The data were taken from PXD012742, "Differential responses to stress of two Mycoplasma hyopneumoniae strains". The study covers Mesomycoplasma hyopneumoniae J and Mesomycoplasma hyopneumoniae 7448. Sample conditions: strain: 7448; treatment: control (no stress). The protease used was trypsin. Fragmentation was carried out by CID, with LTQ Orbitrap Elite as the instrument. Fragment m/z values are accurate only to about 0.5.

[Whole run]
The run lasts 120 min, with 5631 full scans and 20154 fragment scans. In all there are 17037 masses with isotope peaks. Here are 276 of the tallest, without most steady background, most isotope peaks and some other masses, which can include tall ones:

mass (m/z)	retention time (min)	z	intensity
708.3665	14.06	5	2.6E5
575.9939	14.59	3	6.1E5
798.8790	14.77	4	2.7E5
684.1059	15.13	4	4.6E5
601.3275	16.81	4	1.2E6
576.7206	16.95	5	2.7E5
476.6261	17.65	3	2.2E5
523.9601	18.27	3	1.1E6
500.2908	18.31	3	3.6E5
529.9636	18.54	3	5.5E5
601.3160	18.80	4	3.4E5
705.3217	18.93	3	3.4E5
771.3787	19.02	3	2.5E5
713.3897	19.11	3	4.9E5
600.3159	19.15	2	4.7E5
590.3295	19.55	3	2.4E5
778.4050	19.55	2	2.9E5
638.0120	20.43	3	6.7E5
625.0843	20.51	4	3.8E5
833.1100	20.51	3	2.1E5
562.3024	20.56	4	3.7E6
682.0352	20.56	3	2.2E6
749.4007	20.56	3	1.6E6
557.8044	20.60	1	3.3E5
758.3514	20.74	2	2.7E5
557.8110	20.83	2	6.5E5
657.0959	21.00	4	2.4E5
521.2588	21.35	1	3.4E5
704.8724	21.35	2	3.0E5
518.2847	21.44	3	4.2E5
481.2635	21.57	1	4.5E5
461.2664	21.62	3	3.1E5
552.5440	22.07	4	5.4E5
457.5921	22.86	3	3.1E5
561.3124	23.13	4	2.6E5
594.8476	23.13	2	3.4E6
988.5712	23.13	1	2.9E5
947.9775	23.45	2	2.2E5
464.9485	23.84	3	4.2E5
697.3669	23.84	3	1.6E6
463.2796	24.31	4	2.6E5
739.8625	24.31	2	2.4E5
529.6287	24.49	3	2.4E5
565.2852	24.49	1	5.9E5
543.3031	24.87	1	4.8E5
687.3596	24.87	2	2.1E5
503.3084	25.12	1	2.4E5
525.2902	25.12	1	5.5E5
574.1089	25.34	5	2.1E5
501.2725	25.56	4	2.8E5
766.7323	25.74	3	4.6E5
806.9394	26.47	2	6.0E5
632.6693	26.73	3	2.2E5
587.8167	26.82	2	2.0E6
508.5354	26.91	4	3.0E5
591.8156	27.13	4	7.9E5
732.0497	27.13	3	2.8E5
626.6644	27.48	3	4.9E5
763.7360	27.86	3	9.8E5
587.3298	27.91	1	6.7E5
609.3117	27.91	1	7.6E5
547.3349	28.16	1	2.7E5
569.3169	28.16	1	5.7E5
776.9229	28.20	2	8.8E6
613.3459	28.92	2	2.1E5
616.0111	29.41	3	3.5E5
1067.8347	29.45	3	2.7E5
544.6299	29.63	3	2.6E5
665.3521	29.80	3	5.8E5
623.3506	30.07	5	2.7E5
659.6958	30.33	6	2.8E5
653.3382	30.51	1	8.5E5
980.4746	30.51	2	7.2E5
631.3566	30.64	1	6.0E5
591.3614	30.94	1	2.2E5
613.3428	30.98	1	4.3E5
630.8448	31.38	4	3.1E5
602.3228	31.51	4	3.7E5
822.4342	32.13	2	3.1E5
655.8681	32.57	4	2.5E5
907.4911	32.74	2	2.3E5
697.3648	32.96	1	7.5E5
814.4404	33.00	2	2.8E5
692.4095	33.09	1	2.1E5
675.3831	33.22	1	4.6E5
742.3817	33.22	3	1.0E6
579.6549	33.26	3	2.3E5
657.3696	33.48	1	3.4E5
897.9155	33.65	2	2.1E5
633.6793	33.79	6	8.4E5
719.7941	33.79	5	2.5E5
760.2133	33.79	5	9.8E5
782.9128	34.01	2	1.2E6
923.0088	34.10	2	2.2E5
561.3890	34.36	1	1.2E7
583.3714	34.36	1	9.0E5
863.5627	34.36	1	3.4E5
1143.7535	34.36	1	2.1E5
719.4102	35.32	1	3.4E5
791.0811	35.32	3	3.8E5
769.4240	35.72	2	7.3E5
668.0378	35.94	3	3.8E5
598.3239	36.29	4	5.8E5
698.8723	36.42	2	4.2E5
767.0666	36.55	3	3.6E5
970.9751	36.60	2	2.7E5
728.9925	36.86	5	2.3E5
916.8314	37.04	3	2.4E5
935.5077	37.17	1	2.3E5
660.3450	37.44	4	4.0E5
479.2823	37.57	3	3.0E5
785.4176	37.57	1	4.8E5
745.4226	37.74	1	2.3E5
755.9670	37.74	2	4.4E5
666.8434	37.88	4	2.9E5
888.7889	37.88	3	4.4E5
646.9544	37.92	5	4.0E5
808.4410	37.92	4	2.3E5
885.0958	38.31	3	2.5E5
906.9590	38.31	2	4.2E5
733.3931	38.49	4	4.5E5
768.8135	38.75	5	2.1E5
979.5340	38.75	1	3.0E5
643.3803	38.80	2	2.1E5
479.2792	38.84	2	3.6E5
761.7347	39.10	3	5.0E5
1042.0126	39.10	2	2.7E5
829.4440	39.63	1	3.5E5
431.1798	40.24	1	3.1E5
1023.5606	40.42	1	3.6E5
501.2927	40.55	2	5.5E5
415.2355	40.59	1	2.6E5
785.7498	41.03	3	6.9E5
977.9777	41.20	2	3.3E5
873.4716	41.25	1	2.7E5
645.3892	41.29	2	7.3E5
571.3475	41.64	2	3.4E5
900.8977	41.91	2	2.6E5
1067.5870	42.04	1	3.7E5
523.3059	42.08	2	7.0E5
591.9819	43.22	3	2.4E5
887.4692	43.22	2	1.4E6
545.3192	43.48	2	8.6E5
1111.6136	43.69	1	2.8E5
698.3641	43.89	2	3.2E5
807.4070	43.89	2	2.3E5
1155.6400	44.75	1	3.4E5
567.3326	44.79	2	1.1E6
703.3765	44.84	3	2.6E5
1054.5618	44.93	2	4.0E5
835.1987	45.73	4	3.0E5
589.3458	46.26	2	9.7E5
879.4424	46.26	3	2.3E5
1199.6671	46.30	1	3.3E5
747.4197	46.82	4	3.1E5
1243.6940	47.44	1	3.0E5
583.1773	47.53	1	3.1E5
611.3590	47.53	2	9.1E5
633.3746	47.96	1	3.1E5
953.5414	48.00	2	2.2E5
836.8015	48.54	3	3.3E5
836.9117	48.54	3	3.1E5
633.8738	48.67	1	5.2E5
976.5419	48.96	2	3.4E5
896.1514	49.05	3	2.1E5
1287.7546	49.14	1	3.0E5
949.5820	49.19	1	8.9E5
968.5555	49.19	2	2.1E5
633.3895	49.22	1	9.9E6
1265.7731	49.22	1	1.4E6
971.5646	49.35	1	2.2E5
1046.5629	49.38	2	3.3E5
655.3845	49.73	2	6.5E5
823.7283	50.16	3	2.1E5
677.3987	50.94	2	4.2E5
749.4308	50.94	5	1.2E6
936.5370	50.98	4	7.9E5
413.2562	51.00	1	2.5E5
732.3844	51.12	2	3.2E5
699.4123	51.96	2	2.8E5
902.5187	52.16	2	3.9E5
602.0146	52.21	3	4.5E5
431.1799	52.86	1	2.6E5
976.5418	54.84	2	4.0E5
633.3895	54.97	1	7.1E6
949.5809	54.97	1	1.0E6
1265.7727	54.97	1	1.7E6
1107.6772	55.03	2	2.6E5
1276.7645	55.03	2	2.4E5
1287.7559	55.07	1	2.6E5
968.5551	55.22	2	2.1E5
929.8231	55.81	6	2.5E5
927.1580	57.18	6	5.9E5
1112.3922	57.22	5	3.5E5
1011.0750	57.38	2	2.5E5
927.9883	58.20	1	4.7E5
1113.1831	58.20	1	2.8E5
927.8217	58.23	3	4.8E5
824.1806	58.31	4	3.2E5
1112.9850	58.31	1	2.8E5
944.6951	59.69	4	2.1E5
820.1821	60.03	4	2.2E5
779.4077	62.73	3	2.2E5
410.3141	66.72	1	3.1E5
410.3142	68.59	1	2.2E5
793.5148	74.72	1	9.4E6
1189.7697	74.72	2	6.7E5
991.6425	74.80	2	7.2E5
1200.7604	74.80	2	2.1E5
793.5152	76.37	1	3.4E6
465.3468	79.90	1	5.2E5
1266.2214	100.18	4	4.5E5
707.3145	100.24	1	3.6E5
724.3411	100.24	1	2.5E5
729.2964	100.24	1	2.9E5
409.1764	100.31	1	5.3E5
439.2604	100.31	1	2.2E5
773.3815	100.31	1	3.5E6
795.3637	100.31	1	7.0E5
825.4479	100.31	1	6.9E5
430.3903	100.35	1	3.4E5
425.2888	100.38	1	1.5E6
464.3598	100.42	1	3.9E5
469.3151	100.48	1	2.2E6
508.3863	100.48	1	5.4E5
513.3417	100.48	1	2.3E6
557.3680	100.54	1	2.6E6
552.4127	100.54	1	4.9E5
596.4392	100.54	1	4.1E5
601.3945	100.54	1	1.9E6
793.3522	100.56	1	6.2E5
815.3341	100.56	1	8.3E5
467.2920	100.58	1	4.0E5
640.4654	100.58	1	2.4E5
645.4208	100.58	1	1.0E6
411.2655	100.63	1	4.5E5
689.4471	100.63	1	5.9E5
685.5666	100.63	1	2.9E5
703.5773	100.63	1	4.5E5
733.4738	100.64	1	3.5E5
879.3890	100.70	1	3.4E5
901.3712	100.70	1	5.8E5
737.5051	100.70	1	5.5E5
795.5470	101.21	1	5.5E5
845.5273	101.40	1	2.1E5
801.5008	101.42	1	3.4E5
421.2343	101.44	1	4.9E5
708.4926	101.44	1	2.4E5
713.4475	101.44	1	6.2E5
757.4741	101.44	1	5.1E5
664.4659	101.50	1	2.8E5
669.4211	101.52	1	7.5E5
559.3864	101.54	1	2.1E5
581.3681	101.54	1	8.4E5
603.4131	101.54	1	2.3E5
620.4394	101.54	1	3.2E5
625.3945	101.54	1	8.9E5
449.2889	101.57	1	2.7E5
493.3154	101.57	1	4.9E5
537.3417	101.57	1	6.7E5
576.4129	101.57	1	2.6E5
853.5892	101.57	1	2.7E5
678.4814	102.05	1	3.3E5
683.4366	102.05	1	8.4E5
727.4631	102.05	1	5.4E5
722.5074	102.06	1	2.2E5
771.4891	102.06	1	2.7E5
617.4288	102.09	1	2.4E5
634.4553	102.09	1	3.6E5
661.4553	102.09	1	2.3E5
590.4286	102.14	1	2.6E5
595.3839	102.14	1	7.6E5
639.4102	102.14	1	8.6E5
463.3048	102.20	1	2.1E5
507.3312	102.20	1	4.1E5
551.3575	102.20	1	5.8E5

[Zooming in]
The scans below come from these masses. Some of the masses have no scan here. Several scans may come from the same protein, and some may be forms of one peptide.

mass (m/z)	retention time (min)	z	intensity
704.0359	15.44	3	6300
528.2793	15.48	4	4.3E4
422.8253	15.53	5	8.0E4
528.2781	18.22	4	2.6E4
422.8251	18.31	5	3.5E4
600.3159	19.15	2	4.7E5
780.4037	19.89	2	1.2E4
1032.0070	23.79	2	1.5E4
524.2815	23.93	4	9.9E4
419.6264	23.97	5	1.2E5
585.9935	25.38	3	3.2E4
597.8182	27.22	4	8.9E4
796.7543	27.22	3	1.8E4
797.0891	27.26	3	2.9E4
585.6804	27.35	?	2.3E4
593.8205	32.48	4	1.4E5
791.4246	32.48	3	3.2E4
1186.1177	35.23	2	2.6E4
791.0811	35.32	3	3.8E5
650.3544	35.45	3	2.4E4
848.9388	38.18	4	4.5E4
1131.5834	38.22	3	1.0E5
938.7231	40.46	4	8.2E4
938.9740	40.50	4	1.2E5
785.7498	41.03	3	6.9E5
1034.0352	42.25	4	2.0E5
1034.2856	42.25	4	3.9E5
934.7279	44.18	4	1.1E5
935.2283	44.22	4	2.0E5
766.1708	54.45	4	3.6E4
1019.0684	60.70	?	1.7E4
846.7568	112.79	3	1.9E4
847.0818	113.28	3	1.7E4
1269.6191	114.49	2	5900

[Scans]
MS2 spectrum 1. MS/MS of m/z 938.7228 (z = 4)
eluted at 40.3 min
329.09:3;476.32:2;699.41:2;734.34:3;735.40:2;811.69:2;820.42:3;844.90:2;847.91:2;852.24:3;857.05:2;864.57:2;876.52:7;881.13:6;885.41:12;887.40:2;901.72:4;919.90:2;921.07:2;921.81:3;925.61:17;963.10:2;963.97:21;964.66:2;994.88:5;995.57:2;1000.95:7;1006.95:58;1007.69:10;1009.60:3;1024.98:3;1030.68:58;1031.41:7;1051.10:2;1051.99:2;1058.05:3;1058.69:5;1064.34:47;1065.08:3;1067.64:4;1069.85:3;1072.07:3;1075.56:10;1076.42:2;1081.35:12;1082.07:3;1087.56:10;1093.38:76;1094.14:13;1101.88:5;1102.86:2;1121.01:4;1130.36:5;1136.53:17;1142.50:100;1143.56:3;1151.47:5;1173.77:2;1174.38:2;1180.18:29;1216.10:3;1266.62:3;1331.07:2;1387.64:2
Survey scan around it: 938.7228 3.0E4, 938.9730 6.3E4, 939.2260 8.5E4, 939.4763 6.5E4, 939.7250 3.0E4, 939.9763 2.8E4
Labelled peaks: 734.34 -> y6; 1101.88 -> y20 2+; 925.61 -> y25 3+; 963.97 -> y26 3+; 1006.95 -> y27 3+; 1030.68 -> y28 3+; 1064.34 -> y29 3+; 329.09 -> b3; 476.32 -> b4; 864.57 -> b8; 1093.38 -> b10; 1075.56 -> b10-H2O; 1087.56 -> y10-NH3 or b30 3+; 1136.53 -> b31 3+ or y31-NH3 3+; 1076.42 -> b10-H2O isotope
Assignment: SQIFSTAEDNQTEVTISVVQGERQLAADNKM[+15.9949]LGR (almost certain)
Protein: Chaperone protein DnaK (dnaK, Q4A8U5)

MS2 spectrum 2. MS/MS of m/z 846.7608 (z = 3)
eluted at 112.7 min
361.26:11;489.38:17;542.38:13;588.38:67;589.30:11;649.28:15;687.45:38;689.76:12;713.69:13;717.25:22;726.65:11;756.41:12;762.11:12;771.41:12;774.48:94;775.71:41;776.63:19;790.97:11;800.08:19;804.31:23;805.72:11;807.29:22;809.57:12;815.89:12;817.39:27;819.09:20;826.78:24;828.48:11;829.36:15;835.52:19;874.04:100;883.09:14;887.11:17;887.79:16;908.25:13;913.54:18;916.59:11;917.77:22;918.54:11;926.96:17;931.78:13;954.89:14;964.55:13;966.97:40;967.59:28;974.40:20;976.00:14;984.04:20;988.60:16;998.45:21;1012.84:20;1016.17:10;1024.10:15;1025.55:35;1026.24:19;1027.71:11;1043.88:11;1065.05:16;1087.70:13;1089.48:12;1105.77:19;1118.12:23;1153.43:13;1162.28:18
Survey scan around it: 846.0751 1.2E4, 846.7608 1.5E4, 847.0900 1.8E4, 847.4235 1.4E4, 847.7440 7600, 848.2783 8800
Labelled peaks: 361.26 -> y3; 489.38 -> y4; 588.38 -> y5; 687.45 -> y6; 774.48 -> y7; 1087.70 -> y10; 1105.77 -> y20 2+; 1162.28 -> y21 2+; 726.65 -> b13 2+; 826.78 -> b15 2+; 883.09 -> b16 2+; 976.00 -> b18 2+; 1025.55 -> b19 2+; 1118.12 -> b21 2+; 756.41 -> y7-H2O; 874.04 -> b16-H2O 2+; 966.97 -> b18-H2O 2+; 988.60 -> y9 or y18 2+; 589.30 -> y5 isotope
Assignment: SQIFSTAEDNQTEVTISVVQGER (highly likely)
Protein: Chaperone protein DnaK (dnaK, Q4A8U5)

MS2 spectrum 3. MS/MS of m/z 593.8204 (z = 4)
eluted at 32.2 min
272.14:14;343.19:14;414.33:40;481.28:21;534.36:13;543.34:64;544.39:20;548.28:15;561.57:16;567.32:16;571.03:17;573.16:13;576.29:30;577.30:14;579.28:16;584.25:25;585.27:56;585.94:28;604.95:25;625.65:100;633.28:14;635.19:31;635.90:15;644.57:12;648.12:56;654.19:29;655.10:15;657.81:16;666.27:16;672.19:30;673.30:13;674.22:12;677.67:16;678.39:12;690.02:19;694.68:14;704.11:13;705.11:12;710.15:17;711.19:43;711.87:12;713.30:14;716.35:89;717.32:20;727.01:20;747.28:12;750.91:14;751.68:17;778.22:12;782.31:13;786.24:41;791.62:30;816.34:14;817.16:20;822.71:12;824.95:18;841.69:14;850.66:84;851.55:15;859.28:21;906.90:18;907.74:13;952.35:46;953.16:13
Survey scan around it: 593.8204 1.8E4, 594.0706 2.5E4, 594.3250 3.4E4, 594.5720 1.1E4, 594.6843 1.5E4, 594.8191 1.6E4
Labelled peaks: 272.14 -> y2; 343.19 -> y3; 414.33 -> y4; 543.34 -> y5; 713.30 -> y7; 694.68 -> y13 2+; 750.91 -> y14 2+; 816.34 -> y15 2+; 625.65 -> y17 3+; 711.19 -> y20 3+; 859.28 -> b16 2+; 544.39 -> y5 isotope
Assignment: QLAADNKMLGRFNLSGIEAAPR (almost certain)
Protein: Chaperone protein DnaK (dnaK, Q4A8U5)

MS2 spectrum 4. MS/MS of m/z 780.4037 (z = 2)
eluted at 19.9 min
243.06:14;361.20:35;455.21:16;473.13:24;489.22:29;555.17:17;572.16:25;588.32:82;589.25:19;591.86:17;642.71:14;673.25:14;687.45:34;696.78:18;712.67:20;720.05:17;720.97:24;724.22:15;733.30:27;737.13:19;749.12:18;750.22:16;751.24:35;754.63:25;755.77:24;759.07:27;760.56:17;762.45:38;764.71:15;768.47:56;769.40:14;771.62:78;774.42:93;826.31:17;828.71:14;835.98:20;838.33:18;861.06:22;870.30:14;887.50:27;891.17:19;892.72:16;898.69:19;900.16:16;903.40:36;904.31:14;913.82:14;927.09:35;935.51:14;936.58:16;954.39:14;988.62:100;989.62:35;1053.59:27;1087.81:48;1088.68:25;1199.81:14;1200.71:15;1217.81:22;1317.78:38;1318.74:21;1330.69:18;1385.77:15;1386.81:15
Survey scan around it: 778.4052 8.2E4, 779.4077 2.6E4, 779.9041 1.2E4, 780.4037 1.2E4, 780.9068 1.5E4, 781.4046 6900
Compared with scan 2, the neutral mass is about 978.47 Da lighter. Recurring here: scan 2's y3, y4, y5, y6, y7 and y10.
Labelled peaks: 361.20 -> y3; 489.22 -> y4; 588.32 -> y5; 687.45 -> y6; 774.42 -> y7; 887.50 -> y8; 988.62 -> y9; 1087.81 -> y10; 1317.78 -> y12; 243.06 -> b2; 473.13 -> b4; 572.16 -> b5; 673.25 -> b6; 1385.77 -> b13; 455.21 -> b4-H2O; 555.17 -> b5-NH3; 768.47 -> b7-H2O; 954.39 -> b9-H2O; 1053.59 -> b10-H2O; 771.62 -> prec-H2O 2+; 589.25 -> y5 isotope; 989.62 -> y9 isotope; 1088.68 -> y10 isotope; 1318.74 -> y12 isotope; 1386.81 -> b13 isotope
Assignment: NQTEVTISVVQGER (almost certain)
Protein: Chaperone protein DnaK (dnaK, Q4A8U5)

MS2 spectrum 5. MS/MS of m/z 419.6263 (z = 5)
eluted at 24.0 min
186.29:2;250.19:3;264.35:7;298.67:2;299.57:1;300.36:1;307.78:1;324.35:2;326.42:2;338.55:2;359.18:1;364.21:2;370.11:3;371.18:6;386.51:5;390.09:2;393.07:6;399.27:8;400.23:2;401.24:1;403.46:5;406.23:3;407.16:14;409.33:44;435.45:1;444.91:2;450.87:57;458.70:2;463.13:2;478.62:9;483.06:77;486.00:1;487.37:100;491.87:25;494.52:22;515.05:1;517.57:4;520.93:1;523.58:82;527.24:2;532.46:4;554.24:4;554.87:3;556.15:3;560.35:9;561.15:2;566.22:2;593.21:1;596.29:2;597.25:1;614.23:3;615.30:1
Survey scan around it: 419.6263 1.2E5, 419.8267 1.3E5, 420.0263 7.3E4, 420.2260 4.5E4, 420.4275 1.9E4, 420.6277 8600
Labelled peaks: 450.87 -> y11 3+; 523.58 -> y13 3+; 399.27 -> b4; 527.24 -> b5; 614.23 -> b6; 407.16 -> y10-H2O 3+; 494.52 -> b9 2+ or y12 3+; 560.35 -> y14-H2O 3+ or y14-NH3 3+; 400.23 -> b4 isotope; 615.30 -> b6 isotope
Assignment: MPAVQSMIEHTLNKKPNR (almost certain)
Protein: Chaperone protein DnaK (dnaK, Q4A8U5)

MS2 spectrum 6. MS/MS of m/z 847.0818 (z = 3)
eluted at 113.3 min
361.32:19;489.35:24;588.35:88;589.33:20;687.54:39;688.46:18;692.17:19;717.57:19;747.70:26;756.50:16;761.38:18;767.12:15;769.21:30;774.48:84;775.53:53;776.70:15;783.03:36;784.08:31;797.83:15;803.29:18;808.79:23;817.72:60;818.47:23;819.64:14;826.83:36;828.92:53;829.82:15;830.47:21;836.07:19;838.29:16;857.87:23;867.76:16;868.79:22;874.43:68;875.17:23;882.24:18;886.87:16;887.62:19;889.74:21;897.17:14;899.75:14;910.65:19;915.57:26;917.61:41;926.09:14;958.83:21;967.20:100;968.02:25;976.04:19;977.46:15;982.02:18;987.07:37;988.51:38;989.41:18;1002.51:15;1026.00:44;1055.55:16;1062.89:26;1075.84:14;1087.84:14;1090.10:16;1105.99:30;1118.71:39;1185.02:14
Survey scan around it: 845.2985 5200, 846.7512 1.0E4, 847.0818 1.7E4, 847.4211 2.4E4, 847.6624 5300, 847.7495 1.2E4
Labelled peaks: 361.32 -> y3; 489.35 -> y4; 588.35 -> y5; 687.54 -> y6; 774.48 -> y7; 887.62 -> y8; 988.51 -> y9; 1105.99 -> y20 2+; 826.83 -> b15 2+; 1026.00 -> b19 2+; 1090.10 -> b20 2+; 1118.71 -> b21 2+; 756.50 -> y7-H2O; 874.43 -> b16-H2O 2+; 589.33 -> y5 isotope; 688.46 -> y6 isotope; 775.53 -> y7 isotope; 989.41 -> y9 isotope
Assignment: SQIFSTAEDNQ[+0.9840]TEVTISVVQGER (about even); alternatively SQIFSTAEDN[+0.9840]QTEVTISVVQGER (about even)
Positional isomers that this scan does not fully resolve.
Protein: Chaperone protein DnaK (dnaK, Q4A8U5)

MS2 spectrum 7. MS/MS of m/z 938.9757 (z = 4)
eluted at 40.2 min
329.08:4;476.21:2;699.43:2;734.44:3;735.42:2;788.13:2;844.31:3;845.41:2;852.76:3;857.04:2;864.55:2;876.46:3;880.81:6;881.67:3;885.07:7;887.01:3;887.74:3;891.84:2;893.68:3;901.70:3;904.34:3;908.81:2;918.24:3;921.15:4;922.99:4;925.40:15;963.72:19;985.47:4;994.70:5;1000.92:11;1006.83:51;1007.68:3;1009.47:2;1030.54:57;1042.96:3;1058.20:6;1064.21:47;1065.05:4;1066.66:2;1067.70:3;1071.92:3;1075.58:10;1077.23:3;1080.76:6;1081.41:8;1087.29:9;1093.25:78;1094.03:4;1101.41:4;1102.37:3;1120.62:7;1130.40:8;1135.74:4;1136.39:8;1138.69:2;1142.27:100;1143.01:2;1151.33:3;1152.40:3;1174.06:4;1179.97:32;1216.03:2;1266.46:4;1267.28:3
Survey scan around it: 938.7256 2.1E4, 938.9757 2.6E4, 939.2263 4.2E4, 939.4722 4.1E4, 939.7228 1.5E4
Labelled peaks: 734.44 -> y6; 994.70 -> y18 2+; 1151.33 -> y21 2+; 925.40 -> y25 3+; 963.72 -> y26 3+; 1006.83 -> y27 3+; 1030.54 -> y28 3+; 1064.21 -> y29 3+; 1179.97 -> y32 3+; 329.08 -> b3; 476.21 -> b4; 864.55 -> b8; 1075.58 -> b10-H2O; 1000.92 -> y27-H2O 3+ or y27-NH3 3+; 1093.25 -> y30 3+ or b10; 1142.27 -> y31 3+ or y21-H2O 2+
Assignment: SQIFSTAEDNQTEVTISVVQGERQLAADNKM[+15.9949]LGR via the M+1 peak (about even); alternatively SQIFSTAEDNQTEVTISVVQ[+0.9840]GERQLAADNKM[+15.9949]LGR (less likely); alternatively SQIFSTAEDNQTEVTISVVQGERQLAADN[+0.9840]KM[+15.9949]LGR (less likely); alternatively SQIFSTAEDNQTEVTISVVQGERQ[+0.9840]LAADNKM[+15.9949]LGR (less likely)
Protein: Chaperone protein DnaK (dnaK, Q4A8U5), if the peptide is right

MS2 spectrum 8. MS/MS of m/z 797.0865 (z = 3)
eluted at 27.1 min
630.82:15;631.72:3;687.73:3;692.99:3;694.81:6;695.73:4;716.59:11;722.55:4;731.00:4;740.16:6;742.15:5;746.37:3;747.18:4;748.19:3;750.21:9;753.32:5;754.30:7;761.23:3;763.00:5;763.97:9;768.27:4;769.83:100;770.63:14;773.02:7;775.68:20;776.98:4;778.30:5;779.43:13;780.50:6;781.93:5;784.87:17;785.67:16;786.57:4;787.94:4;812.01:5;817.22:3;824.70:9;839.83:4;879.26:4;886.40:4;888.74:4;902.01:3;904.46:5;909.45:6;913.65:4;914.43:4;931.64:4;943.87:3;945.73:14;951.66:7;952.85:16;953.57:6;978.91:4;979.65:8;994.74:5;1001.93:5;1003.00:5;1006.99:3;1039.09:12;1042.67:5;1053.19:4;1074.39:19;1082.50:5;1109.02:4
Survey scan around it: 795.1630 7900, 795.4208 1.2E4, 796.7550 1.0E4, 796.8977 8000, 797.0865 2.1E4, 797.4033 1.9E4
Labelled peaks: no ion series assigned
Assignment: none found

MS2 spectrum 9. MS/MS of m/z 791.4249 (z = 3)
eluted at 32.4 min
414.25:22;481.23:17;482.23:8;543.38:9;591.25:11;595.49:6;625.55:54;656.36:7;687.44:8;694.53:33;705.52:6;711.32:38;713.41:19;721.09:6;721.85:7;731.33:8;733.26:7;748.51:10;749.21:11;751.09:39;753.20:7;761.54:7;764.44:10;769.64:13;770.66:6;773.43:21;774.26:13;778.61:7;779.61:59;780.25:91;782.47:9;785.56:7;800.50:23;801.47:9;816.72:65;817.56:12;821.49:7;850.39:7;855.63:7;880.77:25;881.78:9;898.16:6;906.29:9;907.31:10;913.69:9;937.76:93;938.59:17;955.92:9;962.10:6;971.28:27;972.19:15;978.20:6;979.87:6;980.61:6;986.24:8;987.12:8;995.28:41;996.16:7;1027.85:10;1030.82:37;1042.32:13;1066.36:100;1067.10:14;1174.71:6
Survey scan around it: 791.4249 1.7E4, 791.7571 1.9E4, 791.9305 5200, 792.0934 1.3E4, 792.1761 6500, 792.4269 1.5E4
Same neutral mass as scan 3, in a different charge state and at about the same time. The peaks in common include scan 3's y4, y5, y7, y13 2+, y14 2+, y15 2+, y17 3+ and y20 3+.
Labelled peaks: 414.25 -> y4; 543.38 -> y5; 656.36 -> y6; 713.41 -> y7; 800.50 -> y8; 913.69 -> y9; 1174.71 -> y11; 694.53 -> y13 2+; 751.09 -> y14 2+; 816.72 -> y15 2+; 880.77 -> y16 2+; 937.76 -> y17 2+; 625.55 -> y17 3+; 995.28 -> y18 2+; 1030.82 -> y19 2+; 1066.36 -> y20 2+; 711.32 -> y20 3+; 782.47 -> y8-H2O; 481.23 -> b5-H2O; 821.49 -> b15-H2O 2+; 1042.32 -> b20-H2O 2+ or b10; 785.56 -> prec-H2O 3+; 801.47 -> y8 isotope
Assignment: QLAADNKMLGRFNLSGIEAAPR (almost certain)
Protein: Chaperone protein DnaK (dnaK, Q4A8U5)

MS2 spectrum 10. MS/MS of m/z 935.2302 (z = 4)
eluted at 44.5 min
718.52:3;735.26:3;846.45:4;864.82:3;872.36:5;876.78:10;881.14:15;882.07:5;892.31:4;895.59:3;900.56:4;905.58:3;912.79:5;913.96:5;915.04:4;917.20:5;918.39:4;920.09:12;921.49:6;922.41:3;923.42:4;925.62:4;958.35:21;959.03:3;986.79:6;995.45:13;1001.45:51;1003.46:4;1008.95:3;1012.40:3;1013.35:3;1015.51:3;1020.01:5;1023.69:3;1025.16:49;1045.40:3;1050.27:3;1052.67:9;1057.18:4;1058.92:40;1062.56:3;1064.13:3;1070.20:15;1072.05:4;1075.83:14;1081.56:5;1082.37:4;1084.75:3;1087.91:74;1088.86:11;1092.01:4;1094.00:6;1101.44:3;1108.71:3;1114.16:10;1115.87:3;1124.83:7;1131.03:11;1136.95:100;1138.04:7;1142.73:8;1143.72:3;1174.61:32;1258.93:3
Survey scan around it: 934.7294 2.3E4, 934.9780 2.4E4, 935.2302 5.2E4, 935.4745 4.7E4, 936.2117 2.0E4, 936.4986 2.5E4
Labelled peaks: 920.09 -> y25 3+; 1001.45 -> y27 3+; 1058.92 -> y29 3+; 1136.95 -> y31 3+; 1174.61 -> y32 3+; 958.35 -> y26 3+ or y9-NH3; 1025.16 -> y28 3+ or b19 2+; 1087.91 -> y30 3+ or b30 3+
Assignment: SQIFSTAEDNQTEVTISVVQGERQLAADNKMLGR via the M+2 peak (less likely); alternatively SQIFSTAEDNQTEVTISVVQGERQLAADN[+0.9840]KMLGR via the M+1 peak (less likely); alternatively SQIFSTAEDNQTEVTISVVQ[+0.9840]GERQLAADNKMLGR via the M+1 peak (less likely); alternatively SQIFSTAEDNQTEVTISVVQGERQ[+0.9840]LAADNKMLGR via the M+1 peak (less likely)
The 1 Da shift has two readings: isotope or deamidation.
Protein: Chaperone protein DnaK (dnaK, Q4A8U5), if the peptide is right

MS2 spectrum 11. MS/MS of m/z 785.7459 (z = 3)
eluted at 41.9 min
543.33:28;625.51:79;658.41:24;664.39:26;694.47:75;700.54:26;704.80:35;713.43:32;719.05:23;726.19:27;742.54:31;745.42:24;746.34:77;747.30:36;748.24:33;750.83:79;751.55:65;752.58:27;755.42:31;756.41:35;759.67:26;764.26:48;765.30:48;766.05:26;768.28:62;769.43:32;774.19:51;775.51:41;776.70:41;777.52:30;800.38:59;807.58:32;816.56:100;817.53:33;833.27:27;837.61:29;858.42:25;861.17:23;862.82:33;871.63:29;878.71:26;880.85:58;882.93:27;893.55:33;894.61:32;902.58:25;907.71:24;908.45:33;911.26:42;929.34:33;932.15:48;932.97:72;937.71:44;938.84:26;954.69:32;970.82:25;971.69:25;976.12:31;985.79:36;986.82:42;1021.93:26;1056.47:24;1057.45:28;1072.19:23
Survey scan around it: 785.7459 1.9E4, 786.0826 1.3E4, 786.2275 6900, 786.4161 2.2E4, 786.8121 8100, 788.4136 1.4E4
Relative to scan 3, the neutral mass is about 17.04 Da lighter. Shared peaks include that scan's y5, y7, y13 2+, y14 2+ and y15 2+.
Labelled peaks: 543.33 -> y5; 713.43 -> y7; 800.38 -> y8; 694.47 -> y13 2+; 750.83 -> y14 2+; 816.56 -> y15 2+; 880.85 -> y16 2+; 937.71 -> y17 2+; 971.69 -> b18 2+
Assignment: [-17.0265]-QLAADNKMLGRFNLSGIEAAPR (highly likely)
Protein: Chaperone protein DnaK (dnaK, Q4A8U5)

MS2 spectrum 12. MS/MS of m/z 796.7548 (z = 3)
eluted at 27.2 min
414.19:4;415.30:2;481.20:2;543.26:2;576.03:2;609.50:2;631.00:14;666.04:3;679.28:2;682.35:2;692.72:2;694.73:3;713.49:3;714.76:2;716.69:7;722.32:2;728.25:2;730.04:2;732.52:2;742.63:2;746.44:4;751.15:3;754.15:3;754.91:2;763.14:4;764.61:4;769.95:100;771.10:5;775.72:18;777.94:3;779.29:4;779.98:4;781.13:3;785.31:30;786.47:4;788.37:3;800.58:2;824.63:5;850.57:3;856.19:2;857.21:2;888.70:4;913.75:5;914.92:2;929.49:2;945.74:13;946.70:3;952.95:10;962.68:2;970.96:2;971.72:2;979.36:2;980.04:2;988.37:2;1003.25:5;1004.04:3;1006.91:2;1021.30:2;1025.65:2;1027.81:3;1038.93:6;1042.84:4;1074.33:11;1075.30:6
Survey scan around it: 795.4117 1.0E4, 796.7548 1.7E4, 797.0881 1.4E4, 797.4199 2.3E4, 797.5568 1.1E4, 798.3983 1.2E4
Against scan 9, this peptide measures about 15.99 Da heavier. The peaks in common include that scan's y9, y13 2+ and y14 2+. Moved by the same mass, divided by the ion's charge: scan 9's y15 2+ to 824.63, y17 2+ to 945.74, y17 3+ to 631.00, y18 2+ to 1003.25, y19 2+ to 1038.93.
Labelled peaks: 913.75 -> y9; 1027.81 -> y10; 666.04 -> y12 2+; 694.73 -> y13 2+; 751.15 -> y14 2+; 824.63 -> y15 2+; 945.74 -> y17 2+; 631.00 -> y17 3+; 1003.25 -> y18 2+; 1038.93 -> y19 2+; 1074.33 -> y20 2+; 988.37 -> b18 2+; 914.92 -> y9 isotope
Assignment: QLAADNKM[+15.9949]LGRFNLSGIEAAPR (almost certain)
Protein: Chaperone protein DnaK (dnaK, Q4A8U5)

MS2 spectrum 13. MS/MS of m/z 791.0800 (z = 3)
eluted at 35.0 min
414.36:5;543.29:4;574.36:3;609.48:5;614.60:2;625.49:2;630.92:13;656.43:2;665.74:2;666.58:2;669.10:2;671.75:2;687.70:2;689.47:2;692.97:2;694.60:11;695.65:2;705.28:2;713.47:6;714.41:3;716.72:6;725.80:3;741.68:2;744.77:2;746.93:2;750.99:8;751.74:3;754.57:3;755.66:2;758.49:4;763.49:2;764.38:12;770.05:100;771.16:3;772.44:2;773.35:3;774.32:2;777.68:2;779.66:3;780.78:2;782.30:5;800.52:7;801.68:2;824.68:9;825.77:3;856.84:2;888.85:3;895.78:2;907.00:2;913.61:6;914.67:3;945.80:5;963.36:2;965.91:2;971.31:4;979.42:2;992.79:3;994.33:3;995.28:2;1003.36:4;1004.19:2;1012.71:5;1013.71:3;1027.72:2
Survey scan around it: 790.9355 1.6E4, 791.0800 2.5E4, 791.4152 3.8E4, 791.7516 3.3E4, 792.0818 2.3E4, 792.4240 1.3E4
Compared with scan 11, the neutral mass is about 16.00 Da heavier. Shared peaks include scan 11's y5, y7, y8, y13 2+ and y14 2+. Moved by the same mass, divided by the ion's charge: scan 11's y15 2+ to 824.68.
Labelled peaks: 414.36 -> y4; 543.29 -> y5; 656.43 -> y6; 713.47 -> y7; 800.52 -> y8; 913.61 -> y9; 694.60 -> y13 2+; 750.99 -> y14 2+; 824.68 -> y15 2+; 630.92 -> y17 3+; 714.41 -> y7 isotope; 801.68 -> y8 isotope; 914.67 -> y9 isotope
Assignment: [-17.0265]-QLAADNKM[+15.9949]LGRFNLSGIEAAPR (almost certain)
Protein: Chaperone protein DnaK (dnaK, Q4A8U5)

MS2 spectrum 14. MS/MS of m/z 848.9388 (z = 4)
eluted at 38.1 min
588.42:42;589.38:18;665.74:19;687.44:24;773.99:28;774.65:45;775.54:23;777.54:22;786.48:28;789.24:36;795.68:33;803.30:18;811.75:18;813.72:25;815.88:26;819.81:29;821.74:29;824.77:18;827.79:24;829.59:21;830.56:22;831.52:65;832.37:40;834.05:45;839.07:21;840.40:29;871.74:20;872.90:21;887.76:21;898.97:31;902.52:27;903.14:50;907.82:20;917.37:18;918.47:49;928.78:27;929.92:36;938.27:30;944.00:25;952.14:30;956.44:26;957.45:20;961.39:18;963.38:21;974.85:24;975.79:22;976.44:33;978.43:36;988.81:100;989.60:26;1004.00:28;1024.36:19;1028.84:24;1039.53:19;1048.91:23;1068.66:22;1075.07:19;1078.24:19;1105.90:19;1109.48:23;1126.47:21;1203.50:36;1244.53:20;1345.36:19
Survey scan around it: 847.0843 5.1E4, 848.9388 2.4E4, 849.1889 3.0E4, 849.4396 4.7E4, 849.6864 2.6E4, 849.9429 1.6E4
Compared with scan 2, the neutral mass is about 854.47 Da heavier. Recurring here: that scan's y5, y6, y7 and y20 2+.
Labelled peaks: 588.42 -> y5; 687.44 -> y6; 774.65 -> y7; 887.76 -> y8; 902.52 -> y16 2+; 938.27 -> y17 2+; 1105.90 -> y20 2+; 795.68 -> b15 2+; 974.85 -> b18 2+; 1203.50 -> b22 2+; 988.81 -> y9 or y18 2+; 589.38 -> y5 isotope; 775.54 -> y7 isotope
Assignment: NTTIPVTKSQIFSTAEDNQTEVTISVVQGER (highly likely)
Protein: Chaperone protein DnaK (dnaK, Q4A8U5)

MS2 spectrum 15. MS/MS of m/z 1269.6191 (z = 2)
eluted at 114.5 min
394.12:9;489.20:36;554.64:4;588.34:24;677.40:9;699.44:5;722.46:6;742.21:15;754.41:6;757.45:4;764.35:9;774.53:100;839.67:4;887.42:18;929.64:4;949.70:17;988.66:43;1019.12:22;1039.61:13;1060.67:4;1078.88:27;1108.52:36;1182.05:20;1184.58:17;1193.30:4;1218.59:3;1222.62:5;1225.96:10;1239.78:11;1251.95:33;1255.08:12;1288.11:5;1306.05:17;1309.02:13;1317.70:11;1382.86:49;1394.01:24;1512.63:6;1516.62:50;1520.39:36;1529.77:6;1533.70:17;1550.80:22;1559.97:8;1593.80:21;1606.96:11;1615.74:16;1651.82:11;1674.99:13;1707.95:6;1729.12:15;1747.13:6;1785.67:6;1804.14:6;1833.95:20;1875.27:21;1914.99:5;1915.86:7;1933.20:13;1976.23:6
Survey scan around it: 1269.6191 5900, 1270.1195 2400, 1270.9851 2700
Same neutral mass as scan 2, at another charge, but 2 min later. The peaks in common include scan 2's y4, y5 and y7.
Labelled peaks: 489.20 -> y4; 588.34 -> y5; 774.53 -> y7; 887.42 -> y8; 988.66 -> y9; 1317.70 -> y12; 1559.97 -> y14; 1674.99 -> y15; 1804.14 -> y16; 1875.27 -> y17; 1976.23 -> y18; 1550.80 -> b14; 1651.82 -> b15; 757.45 -> y7-NH3; 1533.70 -> b14-NH3; 1747.13 -> b16-H2O; 1833.95 -> b17-H2O; 1933.20 -> b18-H2O
Assignment: SQIFSTAEDNQTEVTISVVQGER (almost certain)
Protein: Chaperone protein DnaK (dnaK, Q4A8U5)

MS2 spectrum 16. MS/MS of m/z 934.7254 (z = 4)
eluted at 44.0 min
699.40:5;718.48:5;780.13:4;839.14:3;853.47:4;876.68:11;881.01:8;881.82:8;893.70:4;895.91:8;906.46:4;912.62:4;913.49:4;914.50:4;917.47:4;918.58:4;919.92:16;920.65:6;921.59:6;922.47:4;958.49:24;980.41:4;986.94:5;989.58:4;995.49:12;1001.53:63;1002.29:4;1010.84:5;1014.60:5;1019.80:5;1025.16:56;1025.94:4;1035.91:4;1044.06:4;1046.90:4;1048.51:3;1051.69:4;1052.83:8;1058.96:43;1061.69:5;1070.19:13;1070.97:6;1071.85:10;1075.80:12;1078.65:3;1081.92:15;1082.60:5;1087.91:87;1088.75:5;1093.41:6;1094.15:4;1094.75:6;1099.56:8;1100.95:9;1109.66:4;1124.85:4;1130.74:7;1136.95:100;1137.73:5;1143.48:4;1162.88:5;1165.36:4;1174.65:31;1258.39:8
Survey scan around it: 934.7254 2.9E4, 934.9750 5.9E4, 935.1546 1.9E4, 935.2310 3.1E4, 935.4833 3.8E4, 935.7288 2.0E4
Against scan 1, this peptide measures about 15.99 Da lighter. Moved by the same mass, divided by the ion's charge: scan 1's y25 3+ to 919.92, y27 3+ to 1001.53, y29 3+ to 1058.96.
Labelled peaks: 1258.39 -> y23 2+; 881.82 -> y24 3+; 919.92 -> y25 3+; 1001.53 -> y27 3+; 1058.96 -> y29 3+; 1136.95 -> y31 3+; 1174.65 -> y32 3+; 958.49 -> y9-NH3 or y26 3+; 1025.16 -> y28 3+ or b19 2+; 1087.91 -> y30 3+ or b30 3+
Assignment: SQIFSTAEDNQTEVTISVVQGERQLAADNKMLGR (almost certain)
Protein: Chaperone protein DnaK (dnaK, Q4A8U5)

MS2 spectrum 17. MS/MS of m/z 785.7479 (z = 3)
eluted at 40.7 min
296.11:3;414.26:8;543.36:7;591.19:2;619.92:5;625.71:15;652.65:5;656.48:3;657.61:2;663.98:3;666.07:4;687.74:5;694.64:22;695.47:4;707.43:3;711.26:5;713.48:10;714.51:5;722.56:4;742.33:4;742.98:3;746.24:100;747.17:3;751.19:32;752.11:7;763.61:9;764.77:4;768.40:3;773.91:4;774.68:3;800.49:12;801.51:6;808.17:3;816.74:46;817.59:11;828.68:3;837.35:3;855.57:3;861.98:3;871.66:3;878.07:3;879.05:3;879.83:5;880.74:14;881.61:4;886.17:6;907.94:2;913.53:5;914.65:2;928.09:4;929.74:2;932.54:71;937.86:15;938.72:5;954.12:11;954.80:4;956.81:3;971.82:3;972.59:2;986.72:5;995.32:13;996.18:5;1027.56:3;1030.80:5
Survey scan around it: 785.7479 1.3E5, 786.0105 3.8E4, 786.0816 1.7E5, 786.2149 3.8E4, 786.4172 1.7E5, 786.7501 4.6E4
Same precursor as scan 11. Recurring here: that scan's y5, y7, y8, y13 2+, y14 2+, y15 2+, y16 2+ and y17 2+.
Labelled peaks: 414.26 -> y4; 543.36 -> y5; 713.48 -> y7; 800.49 -> y8; 913.53 -> y9; 1027.56 -> y10; 694.64 -> y13 2+; 751.19 -> y14 2+; 816.74 -> y15 2+; 880.74 -> y16 2+; 937.86 -> y17 2+; 625.71 -> y17 3+; 995.32 -> y18 2+; 296.11 -> b3; 855.57 -> b8; 714.51 -> y7 isotope; 801.51 -> y8 isotope; 914.65 -> y9 isotope
Assignment: [-17.0265]-QLAADNKMLGRFNLSGIEAAPR (almost certain)
Protein: Chaperone protein DnaK (dnaK, Q4A8U5)

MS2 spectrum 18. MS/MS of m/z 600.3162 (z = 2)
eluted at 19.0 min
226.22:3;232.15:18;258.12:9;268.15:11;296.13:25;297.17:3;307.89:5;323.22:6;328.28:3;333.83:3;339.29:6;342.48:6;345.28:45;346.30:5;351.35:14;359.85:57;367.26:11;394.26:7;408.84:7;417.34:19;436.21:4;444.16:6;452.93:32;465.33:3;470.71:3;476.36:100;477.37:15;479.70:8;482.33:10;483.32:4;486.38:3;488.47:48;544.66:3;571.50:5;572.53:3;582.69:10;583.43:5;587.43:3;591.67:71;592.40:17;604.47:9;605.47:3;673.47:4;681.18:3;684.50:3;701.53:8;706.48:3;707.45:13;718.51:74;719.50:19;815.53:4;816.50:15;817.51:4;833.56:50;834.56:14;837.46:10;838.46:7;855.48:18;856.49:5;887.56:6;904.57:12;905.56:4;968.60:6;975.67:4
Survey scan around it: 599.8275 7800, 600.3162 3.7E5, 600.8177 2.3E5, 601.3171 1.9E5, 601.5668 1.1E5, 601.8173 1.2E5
Compared with scan 17, the neutral mass is about 1155.60 Da lighter. Recurring here: scan 17's b3 and b8. Moved by the same mass, divided by the ion's charge: scan 17's y17 2+ to 359.85 (y6 2+ here), y18 2+ to 417.34 (y7 2+ here).
Labelled peaks: 232.15 -> y2; 345.28 -> y3; 476.36 -> y4; 604.47 -> y5; 718.51 -> y6; 359.85 -> y6 2+; 833.56 -> y7; 417.34 -> y7 2+; 904.57 -> y8; 452.93 -> y8 2+; 975.67 -> y9; 488.47 -> y9 2+; 296.13 -> b3; 367.26 -> b4; 482.33 -> b5; 855.48 -> b8; 968.60 -> b9; 328.28 -> y3-NH3; 587.43 -> y5-NH3; 701.53 -> y6-NH3; 815.53 -> y7-H2O; 816.50 -> y7-NH3; 887.56 -> y8-NH3; 465.33 -> b5-NH3; 706.48 -> b7-H2O; 707.45 -> b7-NH3; 837.46 -> b8-H2O; 268.15 -> a3; 339.29 -> a4; 591.67 -> prec-H2O 2+; 477.37 -> y4 isotope; 483.32 -> b5 isotope; 605.47 -> y5 isotope; 719.50 -> y6 isotope; 817.51 -> y7-NH3 isotope; 834.56 -> y7 isotope; 856.49 -> b8 isotope; 905.56 -> y8 isotope
Assignment: [-17.0265]-QLAADNKMLGR (almost certain)
Protein: Chaperone protein DnaK (dnaK, Q4A8U5)

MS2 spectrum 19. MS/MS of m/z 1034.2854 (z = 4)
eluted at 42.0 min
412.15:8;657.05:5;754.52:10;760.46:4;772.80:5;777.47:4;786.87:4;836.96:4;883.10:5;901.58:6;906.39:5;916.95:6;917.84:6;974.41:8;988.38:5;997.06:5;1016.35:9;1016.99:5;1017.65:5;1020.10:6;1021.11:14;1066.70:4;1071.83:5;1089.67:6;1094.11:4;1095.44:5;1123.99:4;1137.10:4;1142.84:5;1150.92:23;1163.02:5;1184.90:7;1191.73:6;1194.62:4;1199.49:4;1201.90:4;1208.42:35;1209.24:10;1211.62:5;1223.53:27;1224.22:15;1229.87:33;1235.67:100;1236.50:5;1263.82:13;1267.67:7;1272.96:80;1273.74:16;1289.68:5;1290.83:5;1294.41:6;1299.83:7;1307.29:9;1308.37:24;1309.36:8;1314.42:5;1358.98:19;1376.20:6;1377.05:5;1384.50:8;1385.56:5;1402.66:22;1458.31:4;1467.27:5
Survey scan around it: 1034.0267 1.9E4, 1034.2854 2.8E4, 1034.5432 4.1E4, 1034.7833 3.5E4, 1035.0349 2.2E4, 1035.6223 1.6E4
Labelled peaks: 1150.92 -> y21 2+; 1208.42 -> y22 2+; 1272.96 -> y23 2+; 1308.37 -> y24 2+; 1358.98 -> y25 2+; 1402.66 -> y26 2+; 1235.67 -> y34 3+; 1307.29 -> y36 3+; 1089.67 -> b20 2+; 1211.62 -> y11-H2O; 1016.35 -> y28-H2O 3+; 412.15 -> b4-H2O
Assignment: NTTIPVTKSQIFSTAEDNQ[+0.9840]TEVTISVVQGERQLAADNK (less likely); alternatively NTTIPVTKSQIFSTAEDNQTEVTISVVQGERQLAADN[+0.9840]K (less likely); alternatively NTTIPVTKSQIFSTAEDNQTEVTISVVQGERQLAADNK via the M+1 peak (less likely); alternatively NTTIPVTKSQIFSTAEDN[+0.9840]QTEVTISVVQGERQLAADNK (less likely)
Protein: Chaperone protein DnaK (dnaK, Q4A8U5), if the peptide is right

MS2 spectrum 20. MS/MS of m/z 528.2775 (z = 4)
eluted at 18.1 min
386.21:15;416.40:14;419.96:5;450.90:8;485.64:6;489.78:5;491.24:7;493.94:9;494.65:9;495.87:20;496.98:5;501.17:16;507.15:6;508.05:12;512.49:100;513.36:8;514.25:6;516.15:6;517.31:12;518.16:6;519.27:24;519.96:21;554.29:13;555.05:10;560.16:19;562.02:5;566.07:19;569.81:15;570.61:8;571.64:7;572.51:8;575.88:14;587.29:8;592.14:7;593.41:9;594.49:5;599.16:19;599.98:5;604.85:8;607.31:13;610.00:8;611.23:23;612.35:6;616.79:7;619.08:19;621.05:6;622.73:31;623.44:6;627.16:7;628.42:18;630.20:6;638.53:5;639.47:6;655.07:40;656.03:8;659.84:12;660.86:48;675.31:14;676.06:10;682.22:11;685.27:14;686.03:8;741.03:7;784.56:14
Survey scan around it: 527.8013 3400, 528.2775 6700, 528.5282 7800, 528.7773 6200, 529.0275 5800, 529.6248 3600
Labelled peaks: 386.21 -> y3; 554.29 -> y9 2+; 619.08 -> y10 2+; 675.31 -> y11 2+; 741.03 -> y12 2+; 784.56 -> y13 2+; 622.73 -> y16 3+; 655.07 -> y17 3+; 630.20 -> b6
Assignment: M[+15.9949]PAVQSMIEHTLNKKPNR (highly likely)
Protein: Chaperone protein DnaK (dnaK, Q4A8U5)

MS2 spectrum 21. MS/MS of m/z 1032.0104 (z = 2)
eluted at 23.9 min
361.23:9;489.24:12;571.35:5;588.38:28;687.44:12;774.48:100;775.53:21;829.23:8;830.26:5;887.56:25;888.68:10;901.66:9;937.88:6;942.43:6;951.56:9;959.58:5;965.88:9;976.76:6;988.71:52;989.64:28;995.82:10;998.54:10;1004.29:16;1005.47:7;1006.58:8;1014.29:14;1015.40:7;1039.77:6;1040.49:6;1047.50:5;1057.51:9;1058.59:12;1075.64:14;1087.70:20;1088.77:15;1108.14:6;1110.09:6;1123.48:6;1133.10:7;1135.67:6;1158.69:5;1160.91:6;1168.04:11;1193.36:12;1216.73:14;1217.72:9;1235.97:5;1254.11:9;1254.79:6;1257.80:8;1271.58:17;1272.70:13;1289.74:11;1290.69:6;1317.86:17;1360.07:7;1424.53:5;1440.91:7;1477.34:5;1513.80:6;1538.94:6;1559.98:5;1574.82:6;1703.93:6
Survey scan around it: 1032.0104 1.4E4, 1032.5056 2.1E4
Compared with scan 15, the neutral mass is about 475.22 Da lighter. The peaks in common include that scan's y4, y5, y7, y8, y9, y12 and y14. Moved by the same mass: that scan's b14 to 1075.64 (b10 here).
Labelled peaks: 361.23 -> y3; 489.24 -> y4; 588.38 -> y5; 687.44 -> y6; 774.48 -> y7; 887.56 -> y8; 988.71 -> y9; 1087.70 -> y10; 1216.73 -> y11; 1317.86 -> y12; 1559.98 -> y14; 1075.64 -> b10; 1289.74 -> b12; 1574.82 -> b15; 571.35 -> y5-NH3; 1057.51 -> b10-H2O; 1058.59 -> b10-NH3; 1158.69 -> b11-H2O; 1271.58 -> b12-H2O; 1047.50 -> a10; 775.53 -> y7 isotope; 888.68 -> y8 isotope; 989.64 -> y9 isotope; 1088.77 -> y10 isotope; 1217.72 -> y11 isotope; 1272.70 -> b12-H2O isotope; 1290.69 -> b12 isotope
Assignment: STAEDNQTEVTISVVQGER (almost certain)
Protein: Chaperone protein DnaK (dnaK, Q4A8U5)

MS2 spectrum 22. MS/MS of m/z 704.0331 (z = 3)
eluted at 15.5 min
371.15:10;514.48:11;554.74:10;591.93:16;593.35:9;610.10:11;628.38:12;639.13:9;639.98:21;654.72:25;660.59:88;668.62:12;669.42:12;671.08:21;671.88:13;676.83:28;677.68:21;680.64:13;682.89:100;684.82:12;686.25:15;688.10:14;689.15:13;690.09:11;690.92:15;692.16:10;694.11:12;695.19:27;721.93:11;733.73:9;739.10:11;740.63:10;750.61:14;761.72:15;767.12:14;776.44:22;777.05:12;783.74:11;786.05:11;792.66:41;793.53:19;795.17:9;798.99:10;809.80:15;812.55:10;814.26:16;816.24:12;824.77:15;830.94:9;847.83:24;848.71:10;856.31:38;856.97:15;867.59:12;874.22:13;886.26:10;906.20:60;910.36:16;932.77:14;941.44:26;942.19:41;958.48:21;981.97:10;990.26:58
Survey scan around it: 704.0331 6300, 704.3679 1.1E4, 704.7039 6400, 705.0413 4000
Labelled peaks: 514.48 -> y4; 792.66 -> y13 2+; 906.20 -> y15 2+; 941.44 -> y16 2+; 990.26 -> y17 2+; 660.59 -> y17 3+; 798.99 -> b14 2+; 856.31 -> y14 2+ or b8-H2O
Assignment: MPAVQSM[+15.9949]IEHTLNKKPNR (almost certain)
Protein: Chaperone protein DnaK (dnaK, Q4A8U5)

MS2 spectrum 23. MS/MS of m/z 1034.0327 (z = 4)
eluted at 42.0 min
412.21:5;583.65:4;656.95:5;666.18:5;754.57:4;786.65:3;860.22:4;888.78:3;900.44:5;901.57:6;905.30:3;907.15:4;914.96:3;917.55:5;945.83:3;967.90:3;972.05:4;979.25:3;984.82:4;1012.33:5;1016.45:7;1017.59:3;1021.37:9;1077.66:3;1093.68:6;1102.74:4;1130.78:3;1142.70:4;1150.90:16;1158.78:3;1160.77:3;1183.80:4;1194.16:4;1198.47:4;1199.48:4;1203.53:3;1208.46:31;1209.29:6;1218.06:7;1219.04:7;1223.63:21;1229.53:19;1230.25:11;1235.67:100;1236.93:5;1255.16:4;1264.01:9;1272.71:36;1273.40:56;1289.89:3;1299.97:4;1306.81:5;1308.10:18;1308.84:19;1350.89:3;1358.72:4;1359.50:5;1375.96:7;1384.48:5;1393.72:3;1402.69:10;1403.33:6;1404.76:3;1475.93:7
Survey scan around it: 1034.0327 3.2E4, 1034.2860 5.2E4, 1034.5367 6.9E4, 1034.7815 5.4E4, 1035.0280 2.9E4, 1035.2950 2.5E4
Compared with scan 14, the neutral mass is about 740.38 Da heavier. Moved by the same mass, divided by the ion's charge: scan 14's y16 2+ to 1272.71 (y23 2+ here), y17 2+ to 1308.10 (y24 2+ here), y20 2+ to 1475.93 (y27 2+ here).
Labelled peaks: 1229.53 -> y11; 1150.90 -> y21 2+; 1208.46 -> y22 2+; 1272.71 -> y23 2+; 1308.10 -> y24 2+; 1358.72 -> y25 2+; 1475.93 -> y27 2+; 1235.67 -> y34 3+; 1183.80 -> b11; 1403.33 -> b26 2+; 1021.37 -> y19-NH3 2+; 412.21 -> b4-H2O; 1223.63 -> b34-H2O 3+; 1264.01 -> y23-H2O 2+ or y23-NH3 2+
Assignment: NTTIPVTKSQIFSTAEDNQTEVTISVVQGERQLAADNK (highly likely)
Protein: Chaperone protein DnaK (dnaK, Q4A8U5)

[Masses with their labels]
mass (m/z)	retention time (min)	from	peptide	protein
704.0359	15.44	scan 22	MPAVQSM[+15.9949]IEHTLNKKPNR	dnaK
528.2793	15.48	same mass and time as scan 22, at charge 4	MPAVQSM[+15.9949]IEHTLNKKPNR	dnaK
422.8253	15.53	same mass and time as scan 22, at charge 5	MPAVQSM[+15.9949]IEHTLNKKPNR	dnaK
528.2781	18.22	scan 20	M[+15.9949]PAVQSMIEHTLNKKPNR	dnaK
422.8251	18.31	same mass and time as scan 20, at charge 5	M[+15.9949]PAVQSMIEHTLNKKPNR	dnaK
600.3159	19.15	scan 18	[-17.0265]-QLAADNKMLGR	dnaK
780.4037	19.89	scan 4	NQTEVTISVVQGER	dnaK
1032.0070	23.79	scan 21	STAEDNQTEVTISVVQGER	dnaK
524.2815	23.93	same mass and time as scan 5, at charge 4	MPAVQSMIEHTLNKKPNR	dnaK
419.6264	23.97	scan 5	MPAVQSMIEHTLNKKPNR	dnaK
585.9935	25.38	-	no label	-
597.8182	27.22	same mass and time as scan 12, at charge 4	QLAADNKM[+15.9949]LGRFNLSGIEAAPR	dnaK
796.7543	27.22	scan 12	QLAADNKM[+15.9949]LGRFNLSGIEAAPR	dnaK
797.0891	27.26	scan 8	no label	-
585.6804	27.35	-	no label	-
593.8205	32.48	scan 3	QLAADNKMLGRFNLSGIEAAPR	dnaK
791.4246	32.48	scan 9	QLAADNKMLGRFNLSGIEAAPR	dnaK
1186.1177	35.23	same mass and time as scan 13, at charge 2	[-17.0265]-QLAADNKM[+15.9949]LGRFNLSGIEAAPR	dnaK
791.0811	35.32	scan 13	[-17.0265]-QLAADNKM[+15.9949]LGRFNLSGIEAAPR	dnaK
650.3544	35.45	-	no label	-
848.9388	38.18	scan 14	NTTIPVTKSQIFSTAEDNQTEVTISVVQGER	dnaK
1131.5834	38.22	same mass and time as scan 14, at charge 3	NTTIPVTKSQIFSTAEDNQTEVTISVVQGER	dnaK
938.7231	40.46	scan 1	SQIFSTAEDNQTEVTISVVQGERQLAADNKM[+15.9949]LGR	dnaK
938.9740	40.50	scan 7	SQIFSTAEDNQTEVTISVVQGERQLAADNKM[+15.9949]LGR via the M+1 peak (only a guess)	dnaK, if the peptide is right
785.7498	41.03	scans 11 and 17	[-17.0265]-QLAADNKMLGRFNLSGIEAAPR	dnaK
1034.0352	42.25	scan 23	NTTIPVTKSQIFSTAEDNQTEVTISVVQGERQLAADNK	dnaK
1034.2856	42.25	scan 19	NTTIPVTKSQIFSTAEDNQ[+0.9840]TEVTISVVQGERQLAADNK (only a guess)	dnaK, if the peptide is right
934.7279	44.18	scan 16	SQIFSTAEDNQTEVTISVVQGERQLAADNKMLGR	dnaK
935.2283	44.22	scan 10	SQIFSTAEDNQTEVTISVVQGERQLAADNKMLGR via the M+2 peak (only a guess)	dnaK, if the peptide is right
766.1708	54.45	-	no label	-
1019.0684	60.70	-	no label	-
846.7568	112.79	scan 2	SQIFSTAEDNQTEVTISVVQGER	dnaK
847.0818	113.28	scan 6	SQIFSTAEDNQ[+0.9840]TEVTISVVQGER (site uncertain)	dnaK
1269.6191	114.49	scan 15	SQIFSTAEDNQTEVTISVVQGER	dnaK

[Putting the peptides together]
- Scans 1, 2, 3, 4, 5, 6, 9, 11, 12, 13, 14, 15, 16, 17, 18, 20, 21, 22 and 23: 9 peptides of Chaperone protein DnaK (dnaK, Q4A8U5). These scans cover residues 318-335 and 387-439 of its 600 residues. Scans 7, 10 and 19 may belong here too.